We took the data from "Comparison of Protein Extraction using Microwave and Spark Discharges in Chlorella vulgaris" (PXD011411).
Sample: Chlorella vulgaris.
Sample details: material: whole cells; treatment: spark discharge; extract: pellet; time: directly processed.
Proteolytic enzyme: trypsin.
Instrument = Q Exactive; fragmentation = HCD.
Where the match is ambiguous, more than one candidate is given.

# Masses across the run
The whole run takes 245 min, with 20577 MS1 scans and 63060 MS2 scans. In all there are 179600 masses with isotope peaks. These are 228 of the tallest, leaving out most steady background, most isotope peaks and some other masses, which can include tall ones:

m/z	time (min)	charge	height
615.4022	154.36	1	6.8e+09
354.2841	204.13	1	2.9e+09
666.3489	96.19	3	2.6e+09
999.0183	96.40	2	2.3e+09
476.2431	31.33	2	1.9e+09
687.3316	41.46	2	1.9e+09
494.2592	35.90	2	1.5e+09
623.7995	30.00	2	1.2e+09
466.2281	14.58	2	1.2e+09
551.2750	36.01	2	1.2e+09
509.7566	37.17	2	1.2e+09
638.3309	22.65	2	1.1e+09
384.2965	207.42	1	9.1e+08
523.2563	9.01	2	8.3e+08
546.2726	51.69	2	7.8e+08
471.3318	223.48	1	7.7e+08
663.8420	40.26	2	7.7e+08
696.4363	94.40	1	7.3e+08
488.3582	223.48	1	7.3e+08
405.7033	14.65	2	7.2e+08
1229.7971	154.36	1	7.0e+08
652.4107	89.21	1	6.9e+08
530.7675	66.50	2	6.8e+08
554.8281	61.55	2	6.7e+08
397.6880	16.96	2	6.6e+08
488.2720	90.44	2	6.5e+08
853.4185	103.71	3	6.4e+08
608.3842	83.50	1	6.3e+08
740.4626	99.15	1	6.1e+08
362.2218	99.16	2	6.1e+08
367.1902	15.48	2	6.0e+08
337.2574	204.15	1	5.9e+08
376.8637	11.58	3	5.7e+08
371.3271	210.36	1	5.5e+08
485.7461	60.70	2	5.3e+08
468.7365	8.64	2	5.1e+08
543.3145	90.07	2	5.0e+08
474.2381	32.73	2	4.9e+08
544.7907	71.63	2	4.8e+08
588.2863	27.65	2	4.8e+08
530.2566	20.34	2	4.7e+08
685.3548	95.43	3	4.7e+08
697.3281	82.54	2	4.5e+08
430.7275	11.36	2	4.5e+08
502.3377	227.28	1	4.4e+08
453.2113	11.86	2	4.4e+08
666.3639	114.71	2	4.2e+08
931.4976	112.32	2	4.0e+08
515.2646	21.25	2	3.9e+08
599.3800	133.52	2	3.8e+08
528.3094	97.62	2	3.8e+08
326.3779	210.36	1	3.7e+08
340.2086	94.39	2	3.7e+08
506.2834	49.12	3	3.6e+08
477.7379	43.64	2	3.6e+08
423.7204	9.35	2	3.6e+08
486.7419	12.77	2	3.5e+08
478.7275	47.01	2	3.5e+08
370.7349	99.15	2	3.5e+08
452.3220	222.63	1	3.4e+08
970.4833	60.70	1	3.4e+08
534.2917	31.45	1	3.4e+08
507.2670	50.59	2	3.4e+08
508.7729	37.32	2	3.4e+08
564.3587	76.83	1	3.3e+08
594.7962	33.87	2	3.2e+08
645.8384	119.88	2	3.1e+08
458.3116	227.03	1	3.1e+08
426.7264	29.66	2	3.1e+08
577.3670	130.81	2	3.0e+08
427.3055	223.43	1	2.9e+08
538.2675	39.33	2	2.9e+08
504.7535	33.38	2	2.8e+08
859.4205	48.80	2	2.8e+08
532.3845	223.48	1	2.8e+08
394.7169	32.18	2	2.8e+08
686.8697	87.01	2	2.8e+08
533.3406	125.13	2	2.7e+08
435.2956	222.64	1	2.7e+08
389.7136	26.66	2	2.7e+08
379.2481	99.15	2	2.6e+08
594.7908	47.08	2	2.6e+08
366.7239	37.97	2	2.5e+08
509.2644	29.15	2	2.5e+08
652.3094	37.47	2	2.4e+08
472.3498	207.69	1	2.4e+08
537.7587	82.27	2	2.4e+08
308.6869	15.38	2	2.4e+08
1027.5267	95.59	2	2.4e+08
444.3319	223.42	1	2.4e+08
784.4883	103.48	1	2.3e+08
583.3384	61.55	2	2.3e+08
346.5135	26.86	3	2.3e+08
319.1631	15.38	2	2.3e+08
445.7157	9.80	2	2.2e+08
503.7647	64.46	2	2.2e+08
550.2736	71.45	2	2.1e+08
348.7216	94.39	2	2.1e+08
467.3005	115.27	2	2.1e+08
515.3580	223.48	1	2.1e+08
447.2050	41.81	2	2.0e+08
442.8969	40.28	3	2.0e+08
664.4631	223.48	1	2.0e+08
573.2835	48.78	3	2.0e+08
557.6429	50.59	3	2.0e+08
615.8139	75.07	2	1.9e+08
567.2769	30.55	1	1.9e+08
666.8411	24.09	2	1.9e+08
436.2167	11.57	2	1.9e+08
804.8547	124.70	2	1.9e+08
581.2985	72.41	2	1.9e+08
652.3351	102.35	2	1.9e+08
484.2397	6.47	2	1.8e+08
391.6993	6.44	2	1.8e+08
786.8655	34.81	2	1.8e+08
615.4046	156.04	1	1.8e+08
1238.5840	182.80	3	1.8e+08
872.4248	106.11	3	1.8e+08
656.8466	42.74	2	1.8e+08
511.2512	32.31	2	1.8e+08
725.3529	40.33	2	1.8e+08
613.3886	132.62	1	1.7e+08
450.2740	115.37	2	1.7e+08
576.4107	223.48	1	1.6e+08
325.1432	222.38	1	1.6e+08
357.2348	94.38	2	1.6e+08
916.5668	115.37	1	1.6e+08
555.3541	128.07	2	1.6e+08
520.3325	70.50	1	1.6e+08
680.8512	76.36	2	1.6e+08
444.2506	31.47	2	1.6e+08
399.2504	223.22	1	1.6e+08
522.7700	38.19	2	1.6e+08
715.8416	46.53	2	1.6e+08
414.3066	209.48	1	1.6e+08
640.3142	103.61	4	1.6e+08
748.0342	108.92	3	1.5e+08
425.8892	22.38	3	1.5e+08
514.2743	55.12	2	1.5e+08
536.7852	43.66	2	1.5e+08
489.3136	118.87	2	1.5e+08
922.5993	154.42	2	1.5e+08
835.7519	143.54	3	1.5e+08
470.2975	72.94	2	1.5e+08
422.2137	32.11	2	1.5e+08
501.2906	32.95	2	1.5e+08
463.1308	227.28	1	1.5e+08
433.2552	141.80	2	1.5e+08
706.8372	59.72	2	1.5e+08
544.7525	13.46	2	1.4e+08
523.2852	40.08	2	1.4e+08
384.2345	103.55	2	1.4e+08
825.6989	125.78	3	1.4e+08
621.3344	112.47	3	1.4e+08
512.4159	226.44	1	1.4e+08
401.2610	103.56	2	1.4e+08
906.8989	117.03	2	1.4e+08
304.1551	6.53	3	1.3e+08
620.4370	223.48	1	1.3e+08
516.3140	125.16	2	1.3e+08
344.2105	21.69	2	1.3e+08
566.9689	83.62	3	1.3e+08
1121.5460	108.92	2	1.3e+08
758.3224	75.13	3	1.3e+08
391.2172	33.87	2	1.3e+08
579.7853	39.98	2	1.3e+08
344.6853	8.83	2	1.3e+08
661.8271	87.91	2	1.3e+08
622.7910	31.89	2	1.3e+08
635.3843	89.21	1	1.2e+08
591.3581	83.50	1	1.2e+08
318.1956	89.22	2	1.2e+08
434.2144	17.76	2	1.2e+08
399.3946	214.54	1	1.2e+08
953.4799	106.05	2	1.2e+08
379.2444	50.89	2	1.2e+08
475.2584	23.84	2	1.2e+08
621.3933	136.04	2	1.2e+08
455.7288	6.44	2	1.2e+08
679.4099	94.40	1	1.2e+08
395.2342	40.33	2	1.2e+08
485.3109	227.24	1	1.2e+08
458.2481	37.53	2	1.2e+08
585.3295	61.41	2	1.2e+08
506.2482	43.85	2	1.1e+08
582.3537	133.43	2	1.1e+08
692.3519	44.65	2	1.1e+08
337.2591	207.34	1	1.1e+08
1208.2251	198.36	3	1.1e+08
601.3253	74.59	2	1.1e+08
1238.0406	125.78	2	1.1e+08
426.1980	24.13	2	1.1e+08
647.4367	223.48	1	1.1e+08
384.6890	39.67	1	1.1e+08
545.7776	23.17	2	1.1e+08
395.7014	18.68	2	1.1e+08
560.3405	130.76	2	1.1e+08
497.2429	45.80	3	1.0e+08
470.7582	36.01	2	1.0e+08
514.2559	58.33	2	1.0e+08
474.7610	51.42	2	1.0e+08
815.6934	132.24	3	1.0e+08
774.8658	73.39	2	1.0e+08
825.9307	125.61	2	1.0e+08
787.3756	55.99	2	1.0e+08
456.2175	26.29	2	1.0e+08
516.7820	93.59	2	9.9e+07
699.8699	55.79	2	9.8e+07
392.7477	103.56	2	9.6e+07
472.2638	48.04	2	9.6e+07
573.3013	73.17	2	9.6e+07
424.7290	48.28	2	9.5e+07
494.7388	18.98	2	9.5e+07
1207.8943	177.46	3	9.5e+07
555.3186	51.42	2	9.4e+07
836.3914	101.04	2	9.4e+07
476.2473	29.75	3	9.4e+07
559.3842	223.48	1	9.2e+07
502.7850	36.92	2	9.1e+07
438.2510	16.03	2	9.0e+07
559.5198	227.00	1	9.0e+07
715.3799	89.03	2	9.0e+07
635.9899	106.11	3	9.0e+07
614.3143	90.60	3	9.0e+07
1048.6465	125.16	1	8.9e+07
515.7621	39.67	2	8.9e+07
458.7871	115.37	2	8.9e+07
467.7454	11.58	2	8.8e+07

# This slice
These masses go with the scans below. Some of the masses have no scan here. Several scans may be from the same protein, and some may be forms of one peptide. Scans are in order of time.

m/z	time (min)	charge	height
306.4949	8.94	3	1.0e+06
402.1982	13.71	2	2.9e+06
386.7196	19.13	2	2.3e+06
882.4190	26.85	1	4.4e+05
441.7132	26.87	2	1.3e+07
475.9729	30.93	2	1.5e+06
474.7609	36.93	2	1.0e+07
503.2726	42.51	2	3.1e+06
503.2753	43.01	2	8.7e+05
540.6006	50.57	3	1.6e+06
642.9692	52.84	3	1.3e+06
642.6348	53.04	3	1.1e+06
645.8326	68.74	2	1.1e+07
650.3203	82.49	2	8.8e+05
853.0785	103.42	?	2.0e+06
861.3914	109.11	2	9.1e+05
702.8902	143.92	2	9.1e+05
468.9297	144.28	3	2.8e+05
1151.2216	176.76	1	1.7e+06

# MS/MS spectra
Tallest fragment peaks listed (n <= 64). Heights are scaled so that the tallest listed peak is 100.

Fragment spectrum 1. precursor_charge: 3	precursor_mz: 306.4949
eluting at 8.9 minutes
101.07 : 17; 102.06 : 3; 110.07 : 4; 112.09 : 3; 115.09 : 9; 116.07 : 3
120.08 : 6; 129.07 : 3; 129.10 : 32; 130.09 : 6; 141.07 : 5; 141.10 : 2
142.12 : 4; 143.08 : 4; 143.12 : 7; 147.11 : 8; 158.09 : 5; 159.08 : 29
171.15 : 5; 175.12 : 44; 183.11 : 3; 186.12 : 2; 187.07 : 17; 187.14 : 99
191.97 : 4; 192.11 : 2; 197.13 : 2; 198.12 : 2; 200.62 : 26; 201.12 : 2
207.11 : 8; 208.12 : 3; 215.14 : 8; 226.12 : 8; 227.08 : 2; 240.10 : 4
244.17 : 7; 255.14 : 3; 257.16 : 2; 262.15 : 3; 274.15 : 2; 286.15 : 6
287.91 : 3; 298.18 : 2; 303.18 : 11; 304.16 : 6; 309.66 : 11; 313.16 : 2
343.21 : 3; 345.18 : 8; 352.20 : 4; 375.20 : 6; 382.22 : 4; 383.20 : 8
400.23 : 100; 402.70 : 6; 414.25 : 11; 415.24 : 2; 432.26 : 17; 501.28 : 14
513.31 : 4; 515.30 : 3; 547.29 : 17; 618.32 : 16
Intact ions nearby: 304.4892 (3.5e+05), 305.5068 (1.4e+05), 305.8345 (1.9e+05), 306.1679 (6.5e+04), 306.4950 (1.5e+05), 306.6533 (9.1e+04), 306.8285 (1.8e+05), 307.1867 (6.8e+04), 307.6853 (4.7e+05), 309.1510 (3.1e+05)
Peptide matches:
* LDAADKER (99%)
Peaks accounted for:
mz,ion
102.06,Imm-E
112.09,Imm-R-NH3
158.09,y(1)-NH3+
175.12,y(1)+
201.12,a(2)+
208.12,y(3)-NH3++
274.15,y(4)++
286.15,y(2)-H2O+
304.16,y(2)+
309.66,y(5)++
345.18,y(6)++
402.70,y(7)++
414.25,y(3)-H2O+
432.26,y(3)+
547.29,y(4)+
618.32,y(5)+

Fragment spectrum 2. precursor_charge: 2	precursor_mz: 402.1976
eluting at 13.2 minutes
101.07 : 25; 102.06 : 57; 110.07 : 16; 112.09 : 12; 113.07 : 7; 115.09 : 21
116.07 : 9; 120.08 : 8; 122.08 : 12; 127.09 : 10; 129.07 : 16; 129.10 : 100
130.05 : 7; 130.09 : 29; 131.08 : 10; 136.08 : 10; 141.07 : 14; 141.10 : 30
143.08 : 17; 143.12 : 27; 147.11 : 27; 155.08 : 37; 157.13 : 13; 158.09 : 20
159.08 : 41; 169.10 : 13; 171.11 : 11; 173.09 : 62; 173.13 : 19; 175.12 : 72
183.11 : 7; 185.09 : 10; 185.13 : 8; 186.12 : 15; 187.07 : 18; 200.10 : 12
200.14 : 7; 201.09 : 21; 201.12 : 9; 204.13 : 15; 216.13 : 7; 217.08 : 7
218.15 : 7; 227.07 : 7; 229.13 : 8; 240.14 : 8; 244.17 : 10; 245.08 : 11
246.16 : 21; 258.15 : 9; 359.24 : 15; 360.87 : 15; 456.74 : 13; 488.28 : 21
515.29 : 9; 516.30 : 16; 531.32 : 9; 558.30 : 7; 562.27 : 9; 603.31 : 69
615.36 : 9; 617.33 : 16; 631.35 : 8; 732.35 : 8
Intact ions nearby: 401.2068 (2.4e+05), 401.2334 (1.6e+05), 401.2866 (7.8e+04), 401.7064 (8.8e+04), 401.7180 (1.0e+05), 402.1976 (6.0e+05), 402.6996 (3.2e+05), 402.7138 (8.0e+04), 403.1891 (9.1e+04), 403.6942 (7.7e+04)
Peptide matches:
* AEDEIAR (99%)
Peaks accounted for:
mz,ion
102.06,Imm-E
112.09,Imm-R-NH3
158.09,y(1)-NH3+
173.09,a(2)+
175.12,y(1)+
201.09,b(2)+
229.13,y(2)-NH3+
246.16,y(2)+
359.24,y(3)+
488.28,y(4)+
603.31,y(5)+
732.35,y(6)+

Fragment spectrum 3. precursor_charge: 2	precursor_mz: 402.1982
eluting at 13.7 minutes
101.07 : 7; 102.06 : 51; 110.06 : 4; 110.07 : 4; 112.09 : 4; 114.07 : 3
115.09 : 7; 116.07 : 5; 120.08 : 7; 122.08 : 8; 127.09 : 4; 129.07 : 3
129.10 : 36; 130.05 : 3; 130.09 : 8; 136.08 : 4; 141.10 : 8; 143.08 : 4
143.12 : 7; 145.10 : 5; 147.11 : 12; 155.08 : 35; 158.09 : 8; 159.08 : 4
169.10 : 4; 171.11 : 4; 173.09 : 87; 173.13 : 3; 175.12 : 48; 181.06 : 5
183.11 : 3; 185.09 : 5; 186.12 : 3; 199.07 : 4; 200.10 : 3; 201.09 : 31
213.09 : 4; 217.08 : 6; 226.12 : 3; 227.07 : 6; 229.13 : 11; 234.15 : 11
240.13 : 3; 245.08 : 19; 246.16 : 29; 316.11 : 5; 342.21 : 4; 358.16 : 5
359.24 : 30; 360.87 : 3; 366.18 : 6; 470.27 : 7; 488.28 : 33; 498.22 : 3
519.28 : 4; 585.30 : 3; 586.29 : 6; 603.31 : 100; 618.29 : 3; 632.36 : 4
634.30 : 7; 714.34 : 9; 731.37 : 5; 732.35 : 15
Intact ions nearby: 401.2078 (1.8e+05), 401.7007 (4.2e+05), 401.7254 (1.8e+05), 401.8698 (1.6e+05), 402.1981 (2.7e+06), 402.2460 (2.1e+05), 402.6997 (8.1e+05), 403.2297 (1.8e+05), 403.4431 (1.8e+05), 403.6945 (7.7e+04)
The same precursor as scan 2. Recurring here: that scan's b(2)+, y(1)+, y(2)+, y(3)+, y(4)+, y(5)+ and y(6)+.
Peptide matches:
* AEDEIAR (99%)
Peaks accounted for:
mz,ion
102.06,Imm-E
112.09,Imm-R-NH3
158.09,y(1)-NH3+
173.09,a(2)+
175.12,y(1)+
201.09,b(2)+
217.08,internal ED-CO
227.07,internal ED-H2O
229.13,y(2)-NH3+
245.08,internal ED
246.16,y(2)+
316.11,b(3)+
342.21,y(3)-NH3+
358.16,y(6)-NH3++
359.24,y(3)+
470.27,y(4)-H2O+
488.28,y(4)+
585.30,y(5)-H2O+
586.29,y(5)-NH3+
603.31,y(5)+
714.34,y(6)-H2O+
732.35,y(6)+

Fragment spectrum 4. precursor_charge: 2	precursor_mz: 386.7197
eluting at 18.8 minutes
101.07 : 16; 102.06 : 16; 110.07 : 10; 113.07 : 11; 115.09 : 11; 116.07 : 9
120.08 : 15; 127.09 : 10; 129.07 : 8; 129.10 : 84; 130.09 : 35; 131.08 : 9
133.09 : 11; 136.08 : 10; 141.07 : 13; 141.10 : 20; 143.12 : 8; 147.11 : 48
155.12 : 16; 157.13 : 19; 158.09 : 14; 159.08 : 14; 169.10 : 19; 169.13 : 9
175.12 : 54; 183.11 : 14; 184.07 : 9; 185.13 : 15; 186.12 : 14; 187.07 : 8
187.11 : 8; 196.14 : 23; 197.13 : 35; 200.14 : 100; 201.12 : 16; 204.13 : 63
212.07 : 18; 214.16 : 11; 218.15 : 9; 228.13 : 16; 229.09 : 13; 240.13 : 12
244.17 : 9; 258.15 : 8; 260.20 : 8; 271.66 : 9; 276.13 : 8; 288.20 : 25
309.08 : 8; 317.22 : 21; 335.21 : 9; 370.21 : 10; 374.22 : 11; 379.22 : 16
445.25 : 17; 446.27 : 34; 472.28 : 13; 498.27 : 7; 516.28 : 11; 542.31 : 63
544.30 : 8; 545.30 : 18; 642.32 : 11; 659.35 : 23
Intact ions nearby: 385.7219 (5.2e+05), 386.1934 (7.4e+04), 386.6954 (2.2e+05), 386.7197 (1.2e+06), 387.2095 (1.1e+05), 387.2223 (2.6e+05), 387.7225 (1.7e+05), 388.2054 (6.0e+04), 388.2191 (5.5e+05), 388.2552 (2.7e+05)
Peptide matches:
* NNNLLGK (60%)
* something else (40%)
Peaks accounted for:
mz,ion
129.10,y(1)-H2O+
130.09,y(1)-NH3+
147.11,y(1)+
186.12,y(2)-H2O+
187.11,y(2)-NH3+
204.13,y(2)+
212.07,b(2)-NH3+
229.09,b(2)+
317.22,y(3)+

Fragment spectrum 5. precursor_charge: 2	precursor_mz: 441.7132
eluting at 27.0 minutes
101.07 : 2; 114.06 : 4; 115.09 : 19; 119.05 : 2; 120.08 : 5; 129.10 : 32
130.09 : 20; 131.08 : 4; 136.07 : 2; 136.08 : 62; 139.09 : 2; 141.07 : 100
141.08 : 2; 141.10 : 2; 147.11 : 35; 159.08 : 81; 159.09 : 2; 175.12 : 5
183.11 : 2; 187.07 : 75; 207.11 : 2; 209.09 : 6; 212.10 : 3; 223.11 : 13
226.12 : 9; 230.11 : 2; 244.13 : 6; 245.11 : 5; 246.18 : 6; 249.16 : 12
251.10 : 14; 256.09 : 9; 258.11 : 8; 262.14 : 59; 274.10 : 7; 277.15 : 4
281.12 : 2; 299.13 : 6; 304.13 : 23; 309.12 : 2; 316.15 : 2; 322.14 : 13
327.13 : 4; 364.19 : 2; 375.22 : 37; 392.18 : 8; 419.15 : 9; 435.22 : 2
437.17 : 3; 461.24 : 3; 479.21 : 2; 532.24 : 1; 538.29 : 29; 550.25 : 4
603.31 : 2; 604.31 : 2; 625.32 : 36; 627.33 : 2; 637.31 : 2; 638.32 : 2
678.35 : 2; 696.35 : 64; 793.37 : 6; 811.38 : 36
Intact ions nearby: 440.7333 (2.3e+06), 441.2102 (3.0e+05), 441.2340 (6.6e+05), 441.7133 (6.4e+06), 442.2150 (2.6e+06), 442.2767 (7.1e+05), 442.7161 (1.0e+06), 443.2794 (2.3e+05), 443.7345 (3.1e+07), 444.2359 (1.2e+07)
Peptide matches:
* ADASYLDK (99%)
Peaks accounted for:
mz,ion
129.10,y(1)-H2O+
130.09,y(1)-NH3+
136.08,Imm-Y
147.11,y(1)+
159.08,a(2)+
187.07,b(2)+
223.11,internal SY-CO
230.11,a(3)+
244.13,y(2)-H2O+
245.11,y(2)-NH3+
249.16,internal YL-CO
251.10,internal SY
256.09,internal DAS-H2O
258.11,b(3)+
262.14,y(2)+
274.10,internal DAS
277.15,internal YL
304.13,internal ASY-H2O
322.14,internal ASY
327.13,b(4)-H2O+
364.19,internal SYL
375.22,y(3)+
392.18,internal YLD
435.22,internal ASYL
437.17,internal DASY
479.21,internal SYLD
538.29,y(4)+
625.32,y(5)+
678.35,y(6)-H2O+
696.35,y(6)+
793.37,y(7)-H2O+
811.38,y(7)+

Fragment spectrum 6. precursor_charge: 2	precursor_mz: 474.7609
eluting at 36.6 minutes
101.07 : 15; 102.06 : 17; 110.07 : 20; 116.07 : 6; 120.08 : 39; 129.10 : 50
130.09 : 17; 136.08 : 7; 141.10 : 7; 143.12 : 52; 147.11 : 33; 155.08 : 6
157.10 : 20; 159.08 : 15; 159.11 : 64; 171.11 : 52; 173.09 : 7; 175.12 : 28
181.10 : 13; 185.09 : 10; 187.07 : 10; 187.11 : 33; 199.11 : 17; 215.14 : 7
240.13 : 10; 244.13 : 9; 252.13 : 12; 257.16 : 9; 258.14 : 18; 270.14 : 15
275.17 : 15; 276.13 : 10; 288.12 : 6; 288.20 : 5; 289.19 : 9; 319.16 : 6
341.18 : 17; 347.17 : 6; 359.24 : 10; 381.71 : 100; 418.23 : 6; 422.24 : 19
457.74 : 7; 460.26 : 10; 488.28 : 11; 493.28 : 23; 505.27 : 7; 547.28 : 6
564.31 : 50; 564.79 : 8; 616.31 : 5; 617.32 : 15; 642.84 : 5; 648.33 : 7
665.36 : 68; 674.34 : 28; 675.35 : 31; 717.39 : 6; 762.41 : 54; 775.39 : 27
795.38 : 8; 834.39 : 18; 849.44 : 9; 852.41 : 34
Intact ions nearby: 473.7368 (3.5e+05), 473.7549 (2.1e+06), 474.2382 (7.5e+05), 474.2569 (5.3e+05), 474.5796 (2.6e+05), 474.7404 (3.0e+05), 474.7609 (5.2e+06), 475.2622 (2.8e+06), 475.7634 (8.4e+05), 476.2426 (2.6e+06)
Peptide matches:
* VSPTAAFQK (99%)
Peaks accounted for:
mz,ion
101.07,Imm-Q
120.08,Imm-F
129.10,y(1)-H2O+
130.09,y(1)-NH3+
147.11,y(1)+
155.08,internal TA-H2O
157.10,internal SP-CO
159.11,a(2)+
173.09,internal TA
181.10,internal PT-H2O
185.09,internal SP
187.11,b(2)+
199.11,internal PT
244.13,internal TAA
252.13,internal PTA-H2O
257.16,y(2)-H2O+
258.14,y(2)-NH3+
270.14,internal PTA
275.17,y(2)+
276.13,internal FQ
341.18,internal PTAA
347.17,internal AFQ
381.71,y(7)++
422.24,y(3)+
493.28,y(4)+
564.31,y(5)+
616.31,internal PTAAFQ
648.33,y(6)-NH3+
665.36,y(6)+
674.34,b(7)+
762.41,y(7)+
849.44,y(8)+
Probable co-eluting peptide: GLTGEEAIR (2+), giving b(2)+ 171.11, y(1)+ 175.12, y(2)+ 288.20, y(3)+ 359.24, y(4)+ 488.28, y(5)+ 617.32, y(7)+ 775.39

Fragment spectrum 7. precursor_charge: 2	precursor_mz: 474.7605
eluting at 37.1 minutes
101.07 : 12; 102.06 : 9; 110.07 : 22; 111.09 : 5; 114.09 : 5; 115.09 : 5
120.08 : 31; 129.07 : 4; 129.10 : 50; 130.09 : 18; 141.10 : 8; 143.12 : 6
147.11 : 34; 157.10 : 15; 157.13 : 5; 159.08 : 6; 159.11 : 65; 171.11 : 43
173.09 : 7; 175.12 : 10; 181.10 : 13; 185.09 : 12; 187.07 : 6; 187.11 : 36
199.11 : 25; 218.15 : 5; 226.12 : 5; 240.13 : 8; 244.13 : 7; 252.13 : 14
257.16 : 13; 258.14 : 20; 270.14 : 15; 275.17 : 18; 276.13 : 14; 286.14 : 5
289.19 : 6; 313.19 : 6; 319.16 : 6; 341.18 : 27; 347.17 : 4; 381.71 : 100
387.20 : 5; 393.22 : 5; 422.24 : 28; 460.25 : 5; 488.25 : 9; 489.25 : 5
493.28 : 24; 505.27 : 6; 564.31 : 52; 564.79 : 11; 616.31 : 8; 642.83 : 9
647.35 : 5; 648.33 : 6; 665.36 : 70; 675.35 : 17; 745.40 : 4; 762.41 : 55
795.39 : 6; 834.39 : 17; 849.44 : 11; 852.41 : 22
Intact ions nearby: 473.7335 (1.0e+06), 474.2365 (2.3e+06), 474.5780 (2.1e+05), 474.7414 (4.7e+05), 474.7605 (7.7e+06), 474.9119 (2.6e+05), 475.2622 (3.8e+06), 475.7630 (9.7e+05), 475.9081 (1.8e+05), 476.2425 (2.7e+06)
The same precursor as scan 6. The peaks in common include scan 6's y(2)+, y(3)+, y(4)+, y(5)+, y(6)+, y(7)+, y(7)++ and y(8)+.
Peptide matches:
* VSPTAAFQK (99%)
Peaks accounted for:
mz,ion
101.07,Imm-Q
120.08,Imm-F
129.10,y(1)-H2O+
130.09,y(1)-NH3+
147.11,y(1)+
157.10,internal SP-CO
159.11,a(2)+
171.11,internal PT-CO
173.09,internal TA
181.10,internal PT-H2O
185.09,internal SP
187.11,b(2)+
199.11,internal PT
226.12,internal TAA-H2O
244.13,internal TAA
252.13,internal PTA-H2O
257.16,y(2)-H2O+
258.14,y(2)-NH3+
270.14,internal PTA
275.17,y(2)+
276.13,internal FQ
286.14,internal SPT
341.18,internal PTAA
347.17,internal AFQ
381.71,y(7)++
422.24,y(3)+
493.28,y(4)+
564.31,y(5)+
616.31,internal PTAAFQ
647.35,y(6)-H2O+
648.33,y(6)-NH3+
665.36,y(6)+
762.41,y(7)+
849.44,y(8)+

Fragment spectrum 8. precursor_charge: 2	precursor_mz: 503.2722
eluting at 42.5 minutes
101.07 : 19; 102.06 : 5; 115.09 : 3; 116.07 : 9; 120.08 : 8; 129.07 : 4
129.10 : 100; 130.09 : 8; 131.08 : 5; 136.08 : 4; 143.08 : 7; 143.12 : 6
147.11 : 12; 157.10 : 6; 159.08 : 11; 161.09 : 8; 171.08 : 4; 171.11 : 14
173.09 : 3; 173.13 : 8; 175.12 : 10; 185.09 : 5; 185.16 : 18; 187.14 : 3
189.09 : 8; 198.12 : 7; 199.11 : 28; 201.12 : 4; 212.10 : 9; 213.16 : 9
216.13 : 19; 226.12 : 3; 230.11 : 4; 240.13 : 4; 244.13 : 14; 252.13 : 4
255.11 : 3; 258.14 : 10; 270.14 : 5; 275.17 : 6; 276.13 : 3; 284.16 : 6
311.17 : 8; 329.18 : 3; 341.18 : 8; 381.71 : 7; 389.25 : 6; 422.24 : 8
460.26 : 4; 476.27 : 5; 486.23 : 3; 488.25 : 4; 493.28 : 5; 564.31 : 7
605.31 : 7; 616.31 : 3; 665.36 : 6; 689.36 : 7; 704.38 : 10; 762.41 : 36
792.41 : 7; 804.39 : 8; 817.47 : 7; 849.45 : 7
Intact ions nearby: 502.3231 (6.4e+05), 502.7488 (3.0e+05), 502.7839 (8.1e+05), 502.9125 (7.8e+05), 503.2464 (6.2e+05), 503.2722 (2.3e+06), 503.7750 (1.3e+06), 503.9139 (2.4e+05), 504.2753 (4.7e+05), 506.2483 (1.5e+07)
Against scan 6, this peptide measures about 57.02 Da heavier. Recurring here: that scan's y(2)+, y(3)+, y(4)+, y(5)+, y(6)+, y(7)+, y(7)++ and y(8)+. Moved by the same mass: scan 6's b(2)+ to 244.13.
Peptide matches:
* [+57.0215]-VSPTAAFQK (85%)
* something else (15%)
Peaks accounted for:
mz,ion
101.07,Imm-Q
115.09,internal AA-CO
120.08,Imm-F
129.10,a(1)+
130.09,y(1)-NH3+
143.08,internal AA
147.11,y(1)+
157.10,b(1)+
171.11,internal PT-CO
173.09,internal TA
185.09,internal SP
199.11,internal PT
216.13,a(2)+
226.12,b(2)-H2O+
244.13,b(2)+
252.13,internal PTA-H2O
258.14,y(2)-NH3+
270.14,internal PTA
275.17,y(2)+
341.18,b(3)+
381.71,y(7)++
422.24,y(3)+
488.25,internal PTAAF
493.28,y(4)+
564.31,y(5)+
616.31,internal PTAAFQ
665.36,y(6)+
762.41,y(7)+
849.45,y(8)+

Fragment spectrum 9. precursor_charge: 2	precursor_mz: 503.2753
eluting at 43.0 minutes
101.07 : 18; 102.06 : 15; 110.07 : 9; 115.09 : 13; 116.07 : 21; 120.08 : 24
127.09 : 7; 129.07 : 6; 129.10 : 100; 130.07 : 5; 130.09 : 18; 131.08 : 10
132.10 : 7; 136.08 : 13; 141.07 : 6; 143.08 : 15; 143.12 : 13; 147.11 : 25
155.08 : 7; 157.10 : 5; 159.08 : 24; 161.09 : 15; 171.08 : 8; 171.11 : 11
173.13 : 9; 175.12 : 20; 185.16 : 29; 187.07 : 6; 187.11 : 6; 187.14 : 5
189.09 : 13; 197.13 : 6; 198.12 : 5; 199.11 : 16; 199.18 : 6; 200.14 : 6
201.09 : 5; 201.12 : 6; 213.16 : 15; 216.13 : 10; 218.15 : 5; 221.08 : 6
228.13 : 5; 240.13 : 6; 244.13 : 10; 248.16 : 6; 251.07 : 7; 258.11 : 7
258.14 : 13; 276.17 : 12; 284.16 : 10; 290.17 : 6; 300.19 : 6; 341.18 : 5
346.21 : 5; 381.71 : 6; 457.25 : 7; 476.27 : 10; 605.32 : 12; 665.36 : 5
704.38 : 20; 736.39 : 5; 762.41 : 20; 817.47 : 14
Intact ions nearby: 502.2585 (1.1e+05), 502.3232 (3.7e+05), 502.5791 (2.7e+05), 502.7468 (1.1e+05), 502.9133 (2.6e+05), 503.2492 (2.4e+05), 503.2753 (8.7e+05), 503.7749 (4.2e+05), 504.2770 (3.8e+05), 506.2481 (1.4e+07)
The same precursor as scan 8. Recurring here: that scan's b(1)+, b(2)+, b(3)+, y(1)+, y(6)+, y(7)+ and y(7)++.
Peptide matches:
* [+57.0215]-VSPTAAFQK (85%)
* something else (15%)
Peaks accounted for:
mz,ion
101.07,Imm-Q
120.08,Imm-F
129.10,a(1)+
130.09,y(1)-NH3+
147.11,y(1)+
157.10,b(1)+
216.13,a(2)+
244.13,b(2)+
258.14,y(2)-NH3+
341.18,b(3)+
381.71,y(7)++
665.36,y(6)+
762.41,y(7)+

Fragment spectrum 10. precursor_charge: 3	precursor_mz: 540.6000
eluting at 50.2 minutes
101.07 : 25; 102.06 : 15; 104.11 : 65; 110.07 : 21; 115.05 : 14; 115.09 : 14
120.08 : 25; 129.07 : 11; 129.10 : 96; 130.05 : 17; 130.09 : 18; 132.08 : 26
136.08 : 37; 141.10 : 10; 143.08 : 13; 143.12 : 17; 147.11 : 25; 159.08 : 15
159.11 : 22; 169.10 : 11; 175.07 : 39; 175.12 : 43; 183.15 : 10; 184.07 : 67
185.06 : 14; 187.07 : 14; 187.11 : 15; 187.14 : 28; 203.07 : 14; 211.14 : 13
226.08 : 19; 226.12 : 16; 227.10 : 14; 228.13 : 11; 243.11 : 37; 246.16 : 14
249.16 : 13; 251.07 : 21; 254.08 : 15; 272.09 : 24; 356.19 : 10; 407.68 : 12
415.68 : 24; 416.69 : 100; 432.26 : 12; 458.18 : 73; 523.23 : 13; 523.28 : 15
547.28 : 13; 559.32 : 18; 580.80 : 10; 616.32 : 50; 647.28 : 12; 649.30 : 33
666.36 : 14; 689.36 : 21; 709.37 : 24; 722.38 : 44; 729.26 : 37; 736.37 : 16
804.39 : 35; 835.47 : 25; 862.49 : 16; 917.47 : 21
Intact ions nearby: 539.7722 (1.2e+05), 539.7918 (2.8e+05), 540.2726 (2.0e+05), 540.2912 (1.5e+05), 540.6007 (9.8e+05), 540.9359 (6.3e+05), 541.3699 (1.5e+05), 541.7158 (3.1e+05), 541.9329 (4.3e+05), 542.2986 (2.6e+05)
Relative to scan 1, the neutral mass is about 702.32 Da heavier. Recurring here: that scan's y(1)+, y(3)+ and y(4)+.
Peptide matches:
* DSSVADKLDAADKER (99%)
Peaks accounted for:
mz,ion
102.06,Imm-E
175.07,a(2)+
175.12,y(1)+
185.06,b(2)-H2O+
203.07,b(2)+
272.09,b(3)-H2O+
432.26,y(3)+
523.28,y(9)++
547.28,y(4)+
580.80,y(10)++
616.32,y(11)++
689.36,y(6)+
709.37,y(13)++
804.39,y(7)+
917.47,y(8)+

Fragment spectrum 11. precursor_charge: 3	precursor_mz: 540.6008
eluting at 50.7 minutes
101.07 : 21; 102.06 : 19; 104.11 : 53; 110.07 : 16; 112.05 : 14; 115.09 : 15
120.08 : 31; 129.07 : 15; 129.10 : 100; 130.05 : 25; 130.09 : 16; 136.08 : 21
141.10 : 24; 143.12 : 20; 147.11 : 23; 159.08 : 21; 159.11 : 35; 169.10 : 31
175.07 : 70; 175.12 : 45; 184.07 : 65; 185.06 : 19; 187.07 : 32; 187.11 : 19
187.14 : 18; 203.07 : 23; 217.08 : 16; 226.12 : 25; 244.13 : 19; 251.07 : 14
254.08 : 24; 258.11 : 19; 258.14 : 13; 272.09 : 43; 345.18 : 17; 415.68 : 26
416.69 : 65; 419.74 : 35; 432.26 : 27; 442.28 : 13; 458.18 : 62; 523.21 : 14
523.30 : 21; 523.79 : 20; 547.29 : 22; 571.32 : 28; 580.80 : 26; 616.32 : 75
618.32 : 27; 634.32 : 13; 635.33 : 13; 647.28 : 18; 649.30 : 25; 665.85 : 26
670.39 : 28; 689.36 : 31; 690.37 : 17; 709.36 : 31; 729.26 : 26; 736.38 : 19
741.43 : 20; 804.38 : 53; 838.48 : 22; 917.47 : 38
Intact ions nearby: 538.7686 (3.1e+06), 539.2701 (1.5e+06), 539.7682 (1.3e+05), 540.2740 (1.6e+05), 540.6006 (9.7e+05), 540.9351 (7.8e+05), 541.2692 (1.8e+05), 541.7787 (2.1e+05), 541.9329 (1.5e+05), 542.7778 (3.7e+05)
The same precursor as scan 10. Recurring here: scan 10's y(3)+, y(4)+, y(6)+, y(7)+, y(8)+, y(10)++, y(11)++ and y(13)++.
Peptide matches:
* DSSVADKLDAADKER (99%)
Peaks accounted for:
mz,ion
102.06,Imm-E
175.07,a(2)+
175.12,y(1)+
185.06,b(2)-H2O+
203.07,b(2)+
258.11,internal DAA
258.14,internal SVA
272.09,b(3)-H2O+
345.18,y(6)++
432.26,y(3)+
547.29,y(4)+
580.80,y(10)++
616.32,y(11)++
618.32,y(5)+
665.85,y(12)++
689.36,y(6)+
709.36,y(13)++
804.38,y(7)+
917.47,y(8)+

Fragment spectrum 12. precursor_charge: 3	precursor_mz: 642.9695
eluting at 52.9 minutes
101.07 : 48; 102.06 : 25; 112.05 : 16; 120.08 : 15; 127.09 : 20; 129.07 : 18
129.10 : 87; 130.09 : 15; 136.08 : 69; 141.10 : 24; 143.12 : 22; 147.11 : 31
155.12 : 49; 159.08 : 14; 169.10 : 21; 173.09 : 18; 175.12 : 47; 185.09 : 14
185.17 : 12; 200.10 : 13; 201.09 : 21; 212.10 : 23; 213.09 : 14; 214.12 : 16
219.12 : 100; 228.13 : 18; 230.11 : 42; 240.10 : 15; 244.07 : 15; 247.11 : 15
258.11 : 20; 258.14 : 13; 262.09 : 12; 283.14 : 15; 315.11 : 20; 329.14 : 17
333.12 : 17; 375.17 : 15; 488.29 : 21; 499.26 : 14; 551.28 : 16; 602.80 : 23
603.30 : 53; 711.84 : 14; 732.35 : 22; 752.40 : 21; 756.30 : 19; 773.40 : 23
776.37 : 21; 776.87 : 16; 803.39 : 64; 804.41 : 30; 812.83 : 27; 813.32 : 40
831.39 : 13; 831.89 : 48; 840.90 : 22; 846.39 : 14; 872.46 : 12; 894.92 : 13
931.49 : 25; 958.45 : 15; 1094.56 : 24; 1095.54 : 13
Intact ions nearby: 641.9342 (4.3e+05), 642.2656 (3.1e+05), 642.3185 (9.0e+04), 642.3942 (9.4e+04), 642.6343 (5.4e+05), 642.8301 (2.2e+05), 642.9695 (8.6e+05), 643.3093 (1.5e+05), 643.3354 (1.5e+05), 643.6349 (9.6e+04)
Peptide matches:
* M[+15.9949]VQEAEQYKAEDEIAR via the M+1 peak (99%)
Peaks accounted for:
mz,ion
101.07,Imm-Q
102.06,Imm-E
136.08,Imm-Y
175.12,y(1)+
219.12,a(2)+
247.11,b(2)+
329.14,internal QEA
375.17,b(3)+
488.29,y(4)+
602.80,y(10)-H2O++
603.30,y(5)+
711.84,y(12)++
732.35,y(6)+
776.37,y(13)++
803.39,y(7)+
831.39,y(14)-H2O++
831.89,y(14)-NH3++
931.49,y(8)+
1094.56,y(9)+

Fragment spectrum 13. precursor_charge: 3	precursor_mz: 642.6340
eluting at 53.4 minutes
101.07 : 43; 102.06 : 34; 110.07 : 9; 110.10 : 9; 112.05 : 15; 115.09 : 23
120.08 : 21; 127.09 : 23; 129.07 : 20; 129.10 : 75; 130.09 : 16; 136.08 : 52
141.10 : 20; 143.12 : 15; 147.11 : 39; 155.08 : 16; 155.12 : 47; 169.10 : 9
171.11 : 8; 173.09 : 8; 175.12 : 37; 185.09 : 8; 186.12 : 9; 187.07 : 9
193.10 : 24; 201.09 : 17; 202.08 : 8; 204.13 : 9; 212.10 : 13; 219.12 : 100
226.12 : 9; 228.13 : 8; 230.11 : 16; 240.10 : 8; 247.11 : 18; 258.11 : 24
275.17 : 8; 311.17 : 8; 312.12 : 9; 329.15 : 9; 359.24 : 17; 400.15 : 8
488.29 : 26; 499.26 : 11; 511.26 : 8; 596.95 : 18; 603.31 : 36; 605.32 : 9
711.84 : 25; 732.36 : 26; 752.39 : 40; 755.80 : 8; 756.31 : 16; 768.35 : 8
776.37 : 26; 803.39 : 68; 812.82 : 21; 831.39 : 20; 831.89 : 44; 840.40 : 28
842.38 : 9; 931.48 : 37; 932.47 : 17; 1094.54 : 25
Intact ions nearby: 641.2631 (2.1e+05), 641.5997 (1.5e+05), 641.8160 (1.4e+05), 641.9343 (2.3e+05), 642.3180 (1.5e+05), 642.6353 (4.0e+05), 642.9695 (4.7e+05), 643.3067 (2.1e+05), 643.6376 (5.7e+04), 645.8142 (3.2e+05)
Compared with scan 3, the neutral mass is about 1122.50 Da heavier. Recurring here: scan 3's y(1)+, y(3)+, y(4)+, y(5)+ and y(6)+.
Peptide matches:
* M[+15.9949]VQEAEQYKAEDEIAR (99%)
Peaks accounted for:
mz,ion
101.07,Imm-Q
102.06,Imm-E
136.08,Imm-Y
173.09,internal EA-CO
175.12,y(1)+
201.09,internal EA
219.12,a(2)+
228.13,internal VQ
230.11,internal QE-CO
240.10,internal QE-H2O
247.11,b(2)+
258.11,internal QE
311.17,b(3)-CH4SO+
329.15,internal QEA
359.24,y(3)+
488.29,y(4)+
603.31,y(5)+
711.84,y(12)++
732.36,y(6)+
768.35,b(7)-CH4SO+
776.37,y(13)++
803.39,y(7)+
831.39,y(14)-H2O++
831.89,y(14)-NH3++
840.40,y(14)++
931.48,y(8)+
1094.54,y(9)+

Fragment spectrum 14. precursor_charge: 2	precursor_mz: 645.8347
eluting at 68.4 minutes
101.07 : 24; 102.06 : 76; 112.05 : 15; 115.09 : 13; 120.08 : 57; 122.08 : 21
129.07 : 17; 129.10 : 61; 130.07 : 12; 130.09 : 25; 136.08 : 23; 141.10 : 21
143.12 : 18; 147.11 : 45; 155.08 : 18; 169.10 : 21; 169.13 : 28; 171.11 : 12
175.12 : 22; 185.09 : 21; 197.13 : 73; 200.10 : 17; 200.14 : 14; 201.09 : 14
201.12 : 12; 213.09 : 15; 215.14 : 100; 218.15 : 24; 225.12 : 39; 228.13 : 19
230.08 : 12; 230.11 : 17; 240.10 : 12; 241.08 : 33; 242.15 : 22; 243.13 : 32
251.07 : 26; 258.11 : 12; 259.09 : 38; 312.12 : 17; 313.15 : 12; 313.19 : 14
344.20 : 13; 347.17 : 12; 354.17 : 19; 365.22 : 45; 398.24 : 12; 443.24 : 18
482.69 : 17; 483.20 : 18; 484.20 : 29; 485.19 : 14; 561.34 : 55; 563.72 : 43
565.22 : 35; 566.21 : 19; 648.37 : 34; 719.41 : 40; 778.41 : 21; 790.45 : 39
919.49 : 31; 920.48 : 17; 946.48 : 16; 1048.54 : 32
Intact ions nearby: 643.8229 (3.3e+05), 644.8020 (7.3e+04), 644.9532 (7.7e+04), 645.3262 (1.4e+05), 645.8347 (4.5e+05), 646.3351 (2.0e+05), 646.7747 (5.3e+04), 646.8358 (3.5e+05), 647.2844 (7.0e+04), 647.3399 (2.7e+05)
Peptide matches:
* ELEEAASPVFAK (99%)
Peaks accounted for:
mz,ion
102.06,a(1)+
120.08,Imm-F
129.10,y(1)-H2O+
130.09,y(1)-NH3+
147.11,y(1)+
169.13,internal PV-CO
185.09,internal SP
197.13,internal PV
200.14,y(2)-H2O+
201.09,internal EA
201.12,y(2)-NH3+
215.14,a(2)+
218.15,y(2)+
225.12,b(2)-H2O+
230.11,internal AAS
241.08,internal EE-H2O
243.13,b(2)+
259.09,internal EE
344.20,internal PVF
354.17,b(3)-H2O+
365.22,y(3)+
561.34,y(5)+
648.37,y(6)+
719.41,y(7)+
790.45,y(8)+
919.49,y(9)+
1048.54,y(10)+

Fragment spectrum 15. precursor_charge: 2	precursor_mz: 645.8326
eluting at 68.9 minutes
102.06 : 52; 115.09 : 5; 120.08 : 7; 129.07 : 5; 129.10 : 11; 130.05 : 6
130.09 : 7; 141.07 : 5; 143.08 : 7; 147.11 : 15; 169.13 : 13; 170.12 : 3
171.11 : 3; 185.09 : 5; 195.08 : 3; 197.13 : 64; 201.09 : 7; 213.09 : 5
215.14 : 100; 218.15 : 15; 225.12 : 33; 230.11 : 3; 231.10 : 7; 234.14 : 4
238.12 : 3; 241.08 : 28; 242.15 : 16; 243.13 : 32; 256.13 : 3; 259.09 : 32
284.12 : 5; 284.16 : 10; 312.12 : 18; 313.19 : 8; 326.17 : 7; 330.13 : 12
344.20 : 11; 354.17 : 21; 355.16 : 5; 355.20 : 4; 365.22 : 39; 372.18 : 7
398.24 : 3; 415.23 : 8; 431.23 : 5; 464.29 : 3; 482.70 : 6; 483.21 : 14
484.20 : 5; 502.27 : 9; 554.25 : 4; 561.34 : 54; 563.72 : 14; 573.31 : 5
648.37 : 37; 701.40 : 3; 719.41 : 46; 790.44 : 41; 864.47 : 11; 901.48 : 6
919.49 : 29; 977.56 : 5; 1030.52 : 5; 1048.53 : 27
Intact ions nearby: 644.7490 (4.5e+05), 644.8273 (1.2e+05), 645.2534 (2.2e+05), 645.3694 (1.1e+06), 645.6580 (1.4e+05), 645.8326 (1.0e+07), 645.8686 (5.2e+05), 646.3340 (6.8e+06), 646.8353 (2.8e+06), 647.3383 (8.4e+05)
The same precursor as scan 14. Recurring here: scan 14's y(2)+, y(3)+, y(5)+, y(6)+, y(7)+, y(8)+, y(9)+ and y(10)+.
Peptide matches:
* ELEEAASPVFAK (99%)
Peaks accounted for:
mz,ion
102.06,a(1)+
115.09,internal AA-CO
120.08,Imm-F
129.10,y(1)-H2O+
130.09,y(1)-NH3+
143.08,internal AA
147.11,y(1)+
169.13,internal PV-CO
185.09,internal SP
197.13,internal PV
201.09,internal EA
215.14,a(2)+
218.15,y(2)+
225.12,b(2)-H2O+
230.11,internal AAS
231.10,internal EE-CO
238.12,internal ASP-H2O
241.08,internal EE-H2O
243.13,b(2)+
256.13,internal ASP
259.09,internal EE
284.16,internal SPV
312.12,internal EEA-H2O
330.13,internal EEA
344.20,internal PVF
354.17,b(3)-H2O+
365.22,y(3)+
372.18,b(3)+
415.23,internal PVFA
431.23,internal SPVF
464.29,y(4)+
483.21,b(4)-H2O+
554.25,b(5)-H2O+
561.34,y(5)+
648.37,y(6)+
701.40,y(7)-H2O+
719.41,y(7)+
790.44,y(8)+
901.48,y(9)-H2O+
919.49,y(9)+
1030.52,y(10)-H2O+
1048.53,y(10)+

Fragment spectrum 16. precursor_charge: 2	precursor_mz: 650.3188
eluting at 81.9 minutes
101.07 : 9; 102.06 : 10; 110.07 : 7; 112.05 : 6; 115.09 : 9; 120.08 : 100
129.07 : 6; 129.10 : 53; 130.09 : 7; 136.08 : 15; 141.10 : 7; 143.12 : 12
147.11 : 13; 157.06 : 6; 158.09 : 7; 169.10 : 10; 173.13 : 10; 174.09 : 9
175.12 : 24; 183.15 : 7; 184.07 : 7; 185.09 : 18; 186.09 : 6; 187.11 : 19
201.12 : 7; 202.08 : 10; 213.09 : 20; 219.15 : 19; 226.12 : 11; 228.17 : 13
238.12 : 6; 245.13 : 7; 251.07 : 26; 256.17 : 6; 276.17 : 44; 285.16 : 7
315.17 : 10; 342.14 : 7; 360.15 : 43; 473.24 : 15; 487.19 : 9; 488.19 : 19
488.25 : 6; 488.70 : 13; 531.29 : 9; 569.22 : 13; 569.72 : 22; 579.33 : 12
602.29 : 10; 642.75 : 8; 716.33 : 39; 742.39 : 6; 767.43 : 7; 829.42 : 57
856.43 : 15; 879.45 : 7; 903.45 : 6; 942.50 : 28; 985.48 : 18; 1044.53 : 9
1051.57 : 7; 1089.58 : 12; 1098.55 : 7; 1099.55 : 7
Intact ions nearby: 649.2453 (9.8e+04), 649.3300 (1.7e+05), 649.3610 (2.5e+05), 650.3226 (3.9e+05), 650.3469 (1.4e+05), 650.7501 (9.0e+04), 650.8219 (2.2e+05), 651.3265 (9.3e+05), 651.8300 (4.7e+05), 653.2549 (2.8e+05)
Peptide matches:
* NSLENYAFSVR (99%)
Peaks accounted for:
mz,ion
102.06,Imm-E
120.08,Imm-F
136.08,Imm-Y
158.09,y(1)-NH3+
174.09,a(2)+
175.12,y(1)+
184.07,b(2)-H2O+
202.08,b(2)+
315.17,b(3)+
579.33,y(5)+
742.39,y(6)+
856.43,y(7)+
985.48,y(8)+
1098.55,y(9)+
1099.55,y(9)+ iso1

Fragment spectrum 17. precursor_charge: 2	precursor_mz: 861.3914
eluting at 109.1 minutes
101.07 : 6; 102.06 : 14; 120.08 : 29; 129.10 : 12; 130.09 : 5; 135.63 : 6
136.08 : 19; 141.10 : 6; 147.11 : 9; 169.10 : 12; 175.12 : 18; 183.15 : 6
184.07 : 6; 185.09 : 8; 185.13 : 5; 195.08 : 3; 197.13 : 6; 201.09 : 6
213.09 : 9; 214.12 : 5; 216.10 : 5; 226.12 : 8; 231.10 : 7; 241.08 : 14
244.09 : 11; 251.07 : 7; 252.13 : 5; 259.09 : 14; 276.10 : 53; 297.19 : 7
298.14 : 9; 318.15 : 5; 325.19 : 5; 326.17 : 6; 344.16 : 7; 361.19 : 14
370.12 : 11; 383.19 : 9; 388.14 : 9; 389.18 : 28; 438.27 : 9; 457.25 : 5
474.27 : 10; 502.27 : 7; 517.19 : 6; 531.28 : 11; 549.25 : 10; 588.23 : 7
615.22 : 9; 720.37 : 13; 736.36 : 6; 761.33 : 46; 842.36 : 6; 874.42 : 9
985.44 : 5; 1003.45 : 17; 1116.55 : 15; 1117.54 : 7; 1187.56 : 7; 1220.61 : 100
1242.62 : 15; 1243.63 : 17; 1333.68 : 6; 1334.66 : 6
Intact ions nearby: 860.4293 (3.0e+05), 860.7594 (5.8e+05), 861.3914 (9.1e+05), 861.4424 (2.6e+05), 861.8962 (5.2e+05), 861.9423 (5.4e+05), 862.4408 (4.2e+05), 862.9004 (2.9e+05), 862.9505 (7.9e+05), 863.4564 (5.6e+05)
Peptide matches:
* EEEFAIEIPDSEADK (99%)
Peaks accounted for:
mz,ion
102.06,a(1)+
120.08,Imm-F
129.10,y(1)-H2O+
130.09,y(1)-NH3+
147.11,y(1)+
231.10,a(2)+
241.08,b(2)-H2O+
259.09,b(2)+
326.17,internal IPD
370.12,b(3)-H2O+
388.14,b(3)+
517.19,b(4)-H2O+
549.25,y(5)+
588.23,b(5)-H2O+
615.22,internal PDSEAD
761.33,y(7)+
874.42,y(8)+
985.44,y(9)-H2O+
1003.45,y(9)+
1116.55,y(10)+
1187.56,y(11)+
1334.66,y(12)+

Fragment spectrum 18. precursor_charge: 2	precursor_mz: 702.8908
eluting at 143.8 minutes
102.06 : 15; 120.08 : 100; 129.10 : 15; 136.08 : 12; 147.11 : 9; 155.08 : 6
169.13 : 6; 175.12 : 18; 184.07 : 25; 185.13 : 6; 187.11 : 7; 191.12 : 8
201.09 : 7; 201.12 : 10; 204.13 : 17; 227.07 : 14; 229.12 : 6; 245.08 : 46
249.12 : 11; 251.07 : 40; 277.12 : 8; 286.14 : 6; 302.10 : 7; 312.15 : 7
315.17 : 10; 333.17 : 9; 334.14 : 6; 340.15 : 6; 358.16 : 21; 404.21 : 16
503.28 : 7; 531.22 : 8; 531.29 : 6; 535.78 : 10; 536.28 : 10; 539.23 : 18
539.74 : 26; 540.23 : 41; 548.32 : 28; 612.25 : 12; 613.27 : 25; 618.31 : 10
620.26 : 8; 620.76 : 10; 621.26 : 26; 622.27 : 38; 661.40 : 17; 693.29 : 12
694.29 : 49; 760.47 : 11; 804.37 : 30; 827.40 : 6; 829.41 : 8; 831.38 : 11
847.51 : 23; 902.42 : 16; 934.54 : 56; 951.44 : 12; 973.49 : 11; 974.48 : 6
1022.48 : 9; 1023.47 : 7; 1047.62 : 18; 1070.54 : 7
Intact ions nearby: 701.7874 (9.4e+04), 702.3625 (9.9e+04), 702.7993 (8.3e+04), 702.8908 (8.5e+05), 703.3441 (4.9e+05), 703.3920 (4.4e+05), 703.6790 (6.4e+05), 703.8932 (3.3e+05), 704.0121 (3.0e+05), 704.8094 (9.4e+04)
Peptide matches:
* EDLLSSVLPLYR (99%)
Peaks accounted for:
mz,ion
102.06,a(1)+
136.08,Imm-Y
175.12,y(1)+
227.07,b(2)-H2O+
245.08,b(2)+
340.15,b(3)-H2O+
358.16,b(3)+
531.29,y(4)-NH3+
548.32,y(4)+
661.40,y(5)+
760.47,y(6)+
847.51,y(7)+
934.54,y(8)+
1047.62,y(9)+

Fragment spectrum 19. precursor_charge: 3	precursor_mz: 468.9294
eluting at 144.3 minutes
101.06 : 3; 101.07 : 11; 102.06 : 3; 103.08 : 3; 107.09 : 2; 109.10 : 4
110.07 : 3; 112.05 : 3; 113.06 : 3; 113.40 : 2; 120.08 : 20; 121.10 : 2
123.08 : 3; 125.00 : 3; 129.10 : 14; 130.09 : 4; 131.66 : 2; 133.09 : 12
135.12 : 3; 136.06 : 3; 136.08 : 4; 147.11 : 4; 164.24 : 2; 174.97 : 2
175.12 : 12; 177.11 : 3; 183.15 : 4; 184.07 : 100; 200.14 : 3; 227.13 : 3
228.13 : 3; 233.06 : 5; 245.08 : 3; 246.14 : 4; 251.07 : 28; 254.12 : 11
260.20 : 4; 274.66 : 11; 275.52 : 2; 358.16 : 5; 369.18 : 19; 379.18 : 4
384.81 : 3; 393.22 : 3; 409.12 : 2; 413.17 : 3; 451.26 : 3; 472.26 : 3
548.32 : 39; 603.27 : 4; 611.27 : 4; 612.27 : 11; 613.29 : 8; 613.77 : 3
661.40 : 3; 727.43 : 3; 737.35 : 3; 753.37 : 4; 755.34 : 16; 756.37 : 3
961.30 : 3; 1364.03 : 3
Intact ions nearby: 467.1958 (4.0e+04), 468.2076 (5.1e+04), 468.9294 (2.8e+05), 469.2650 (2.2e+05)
Same neutral mass as scan 18, at another charge. Recurring here: that scan's b(2)+, b(3)+, y(1)+, y(4)+ and y(5)+.
Peptide matches:
* EDLLSSVLPLYR (98%)
Peaks accounted for:
mz,ion
102.06,a(1)+
136.08,Imm-Y
175.12,y(1)+
245.08,b(2)+
274.66,y(4)++
358.16,b(3)+
451.26,y(3)+
548.32,y(4)+
661.40,y(5)+

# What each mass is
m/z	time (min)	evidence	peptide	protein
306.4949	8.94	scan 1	LDAADKER	Heat shock protein 70 (A0A9D4TKG6)
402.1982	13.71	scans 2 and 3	AEDEIAR	Heat shock protein 70 (A0A9D4TKG6)
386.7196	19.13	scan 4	NNNLLGK (uncertain)	Heat shock protein 70 (A0A9D4TKG6), if the peptide is right
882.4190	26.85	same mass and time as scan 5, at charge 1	ADASYLDK	Acyl carrier protein (A0A9D4YZH6)
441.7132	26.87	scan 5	ADASYLDK	Acyl carrier protein (A0A9D4YZH6)
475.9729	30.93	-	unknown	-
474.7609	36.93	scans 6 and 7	VSPTAAFQK	Acyl carrier protein (A0A9D4YZH6)
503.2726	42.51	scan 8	[+57.0215]-VSPTAAFQK	Acyl carrier protein (A0A9D4YZH6)
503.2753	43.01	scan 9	[+57.0215]-VSPTAAFQK	Acyl carrier protein (A0A9D4YZH6)
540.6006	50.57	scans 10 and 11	DSSVADKLDAADKER	Heat shock protein 70 (A0A9D4TKG6)
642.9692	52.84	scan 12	M[+15.9949]VQEAEQYKAEDEIAR via the M+1 peak	Heat shock protein 70 (A0A9D4TKG6)
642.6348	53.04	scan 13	M[+15.9949]VQEAEQYKAEDEIAR	Heat shock protein 70 (A0A9D4TKG6)
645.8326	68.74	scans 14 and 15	ELEEAASPVFAK	Heat shock protein 70 (A0A9D4TKG6)
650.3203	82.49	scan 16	NSLENYAFSVR	Heat shock protein 70 (A0A9D4TKG6)
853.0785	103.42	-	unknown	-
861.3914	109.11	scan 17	EEEFAIEIPDSEADK	Acyl carrier protein (A0A9D4YZH6)
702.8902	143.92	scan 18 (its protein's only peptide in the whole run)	EDLLSSVLPLYR	Carboxypeptidase (A0A9D4TIR4) (rests on one peptide)
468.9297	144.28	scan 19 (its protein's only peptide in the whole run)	EDLLSSVLPLYR	Carboxypeptidase (A0A9D4TIR4) (rests on one peptide)
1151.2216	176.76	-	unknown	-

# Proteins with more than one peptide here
- Scans 1, 2, 3, 10, 11, 12, 13, 14, 15 and 16: 6 peptides of Heat shock protein 70 (D9Q98_006487, A0A9D4TKG6). These scans cover residues 521-536, 543-553, 558-572 and 601-612 of its 642 residues. Scan 4 may belong here too.
- Scans 5, 6, 7, 8, 9 and 17: 3 peptides of Acyl carrier protein (D9Q98_001590, A0A9D4YZH6). These scans cover residues 37-44, 66-74 and 91-105 of its 473 residues.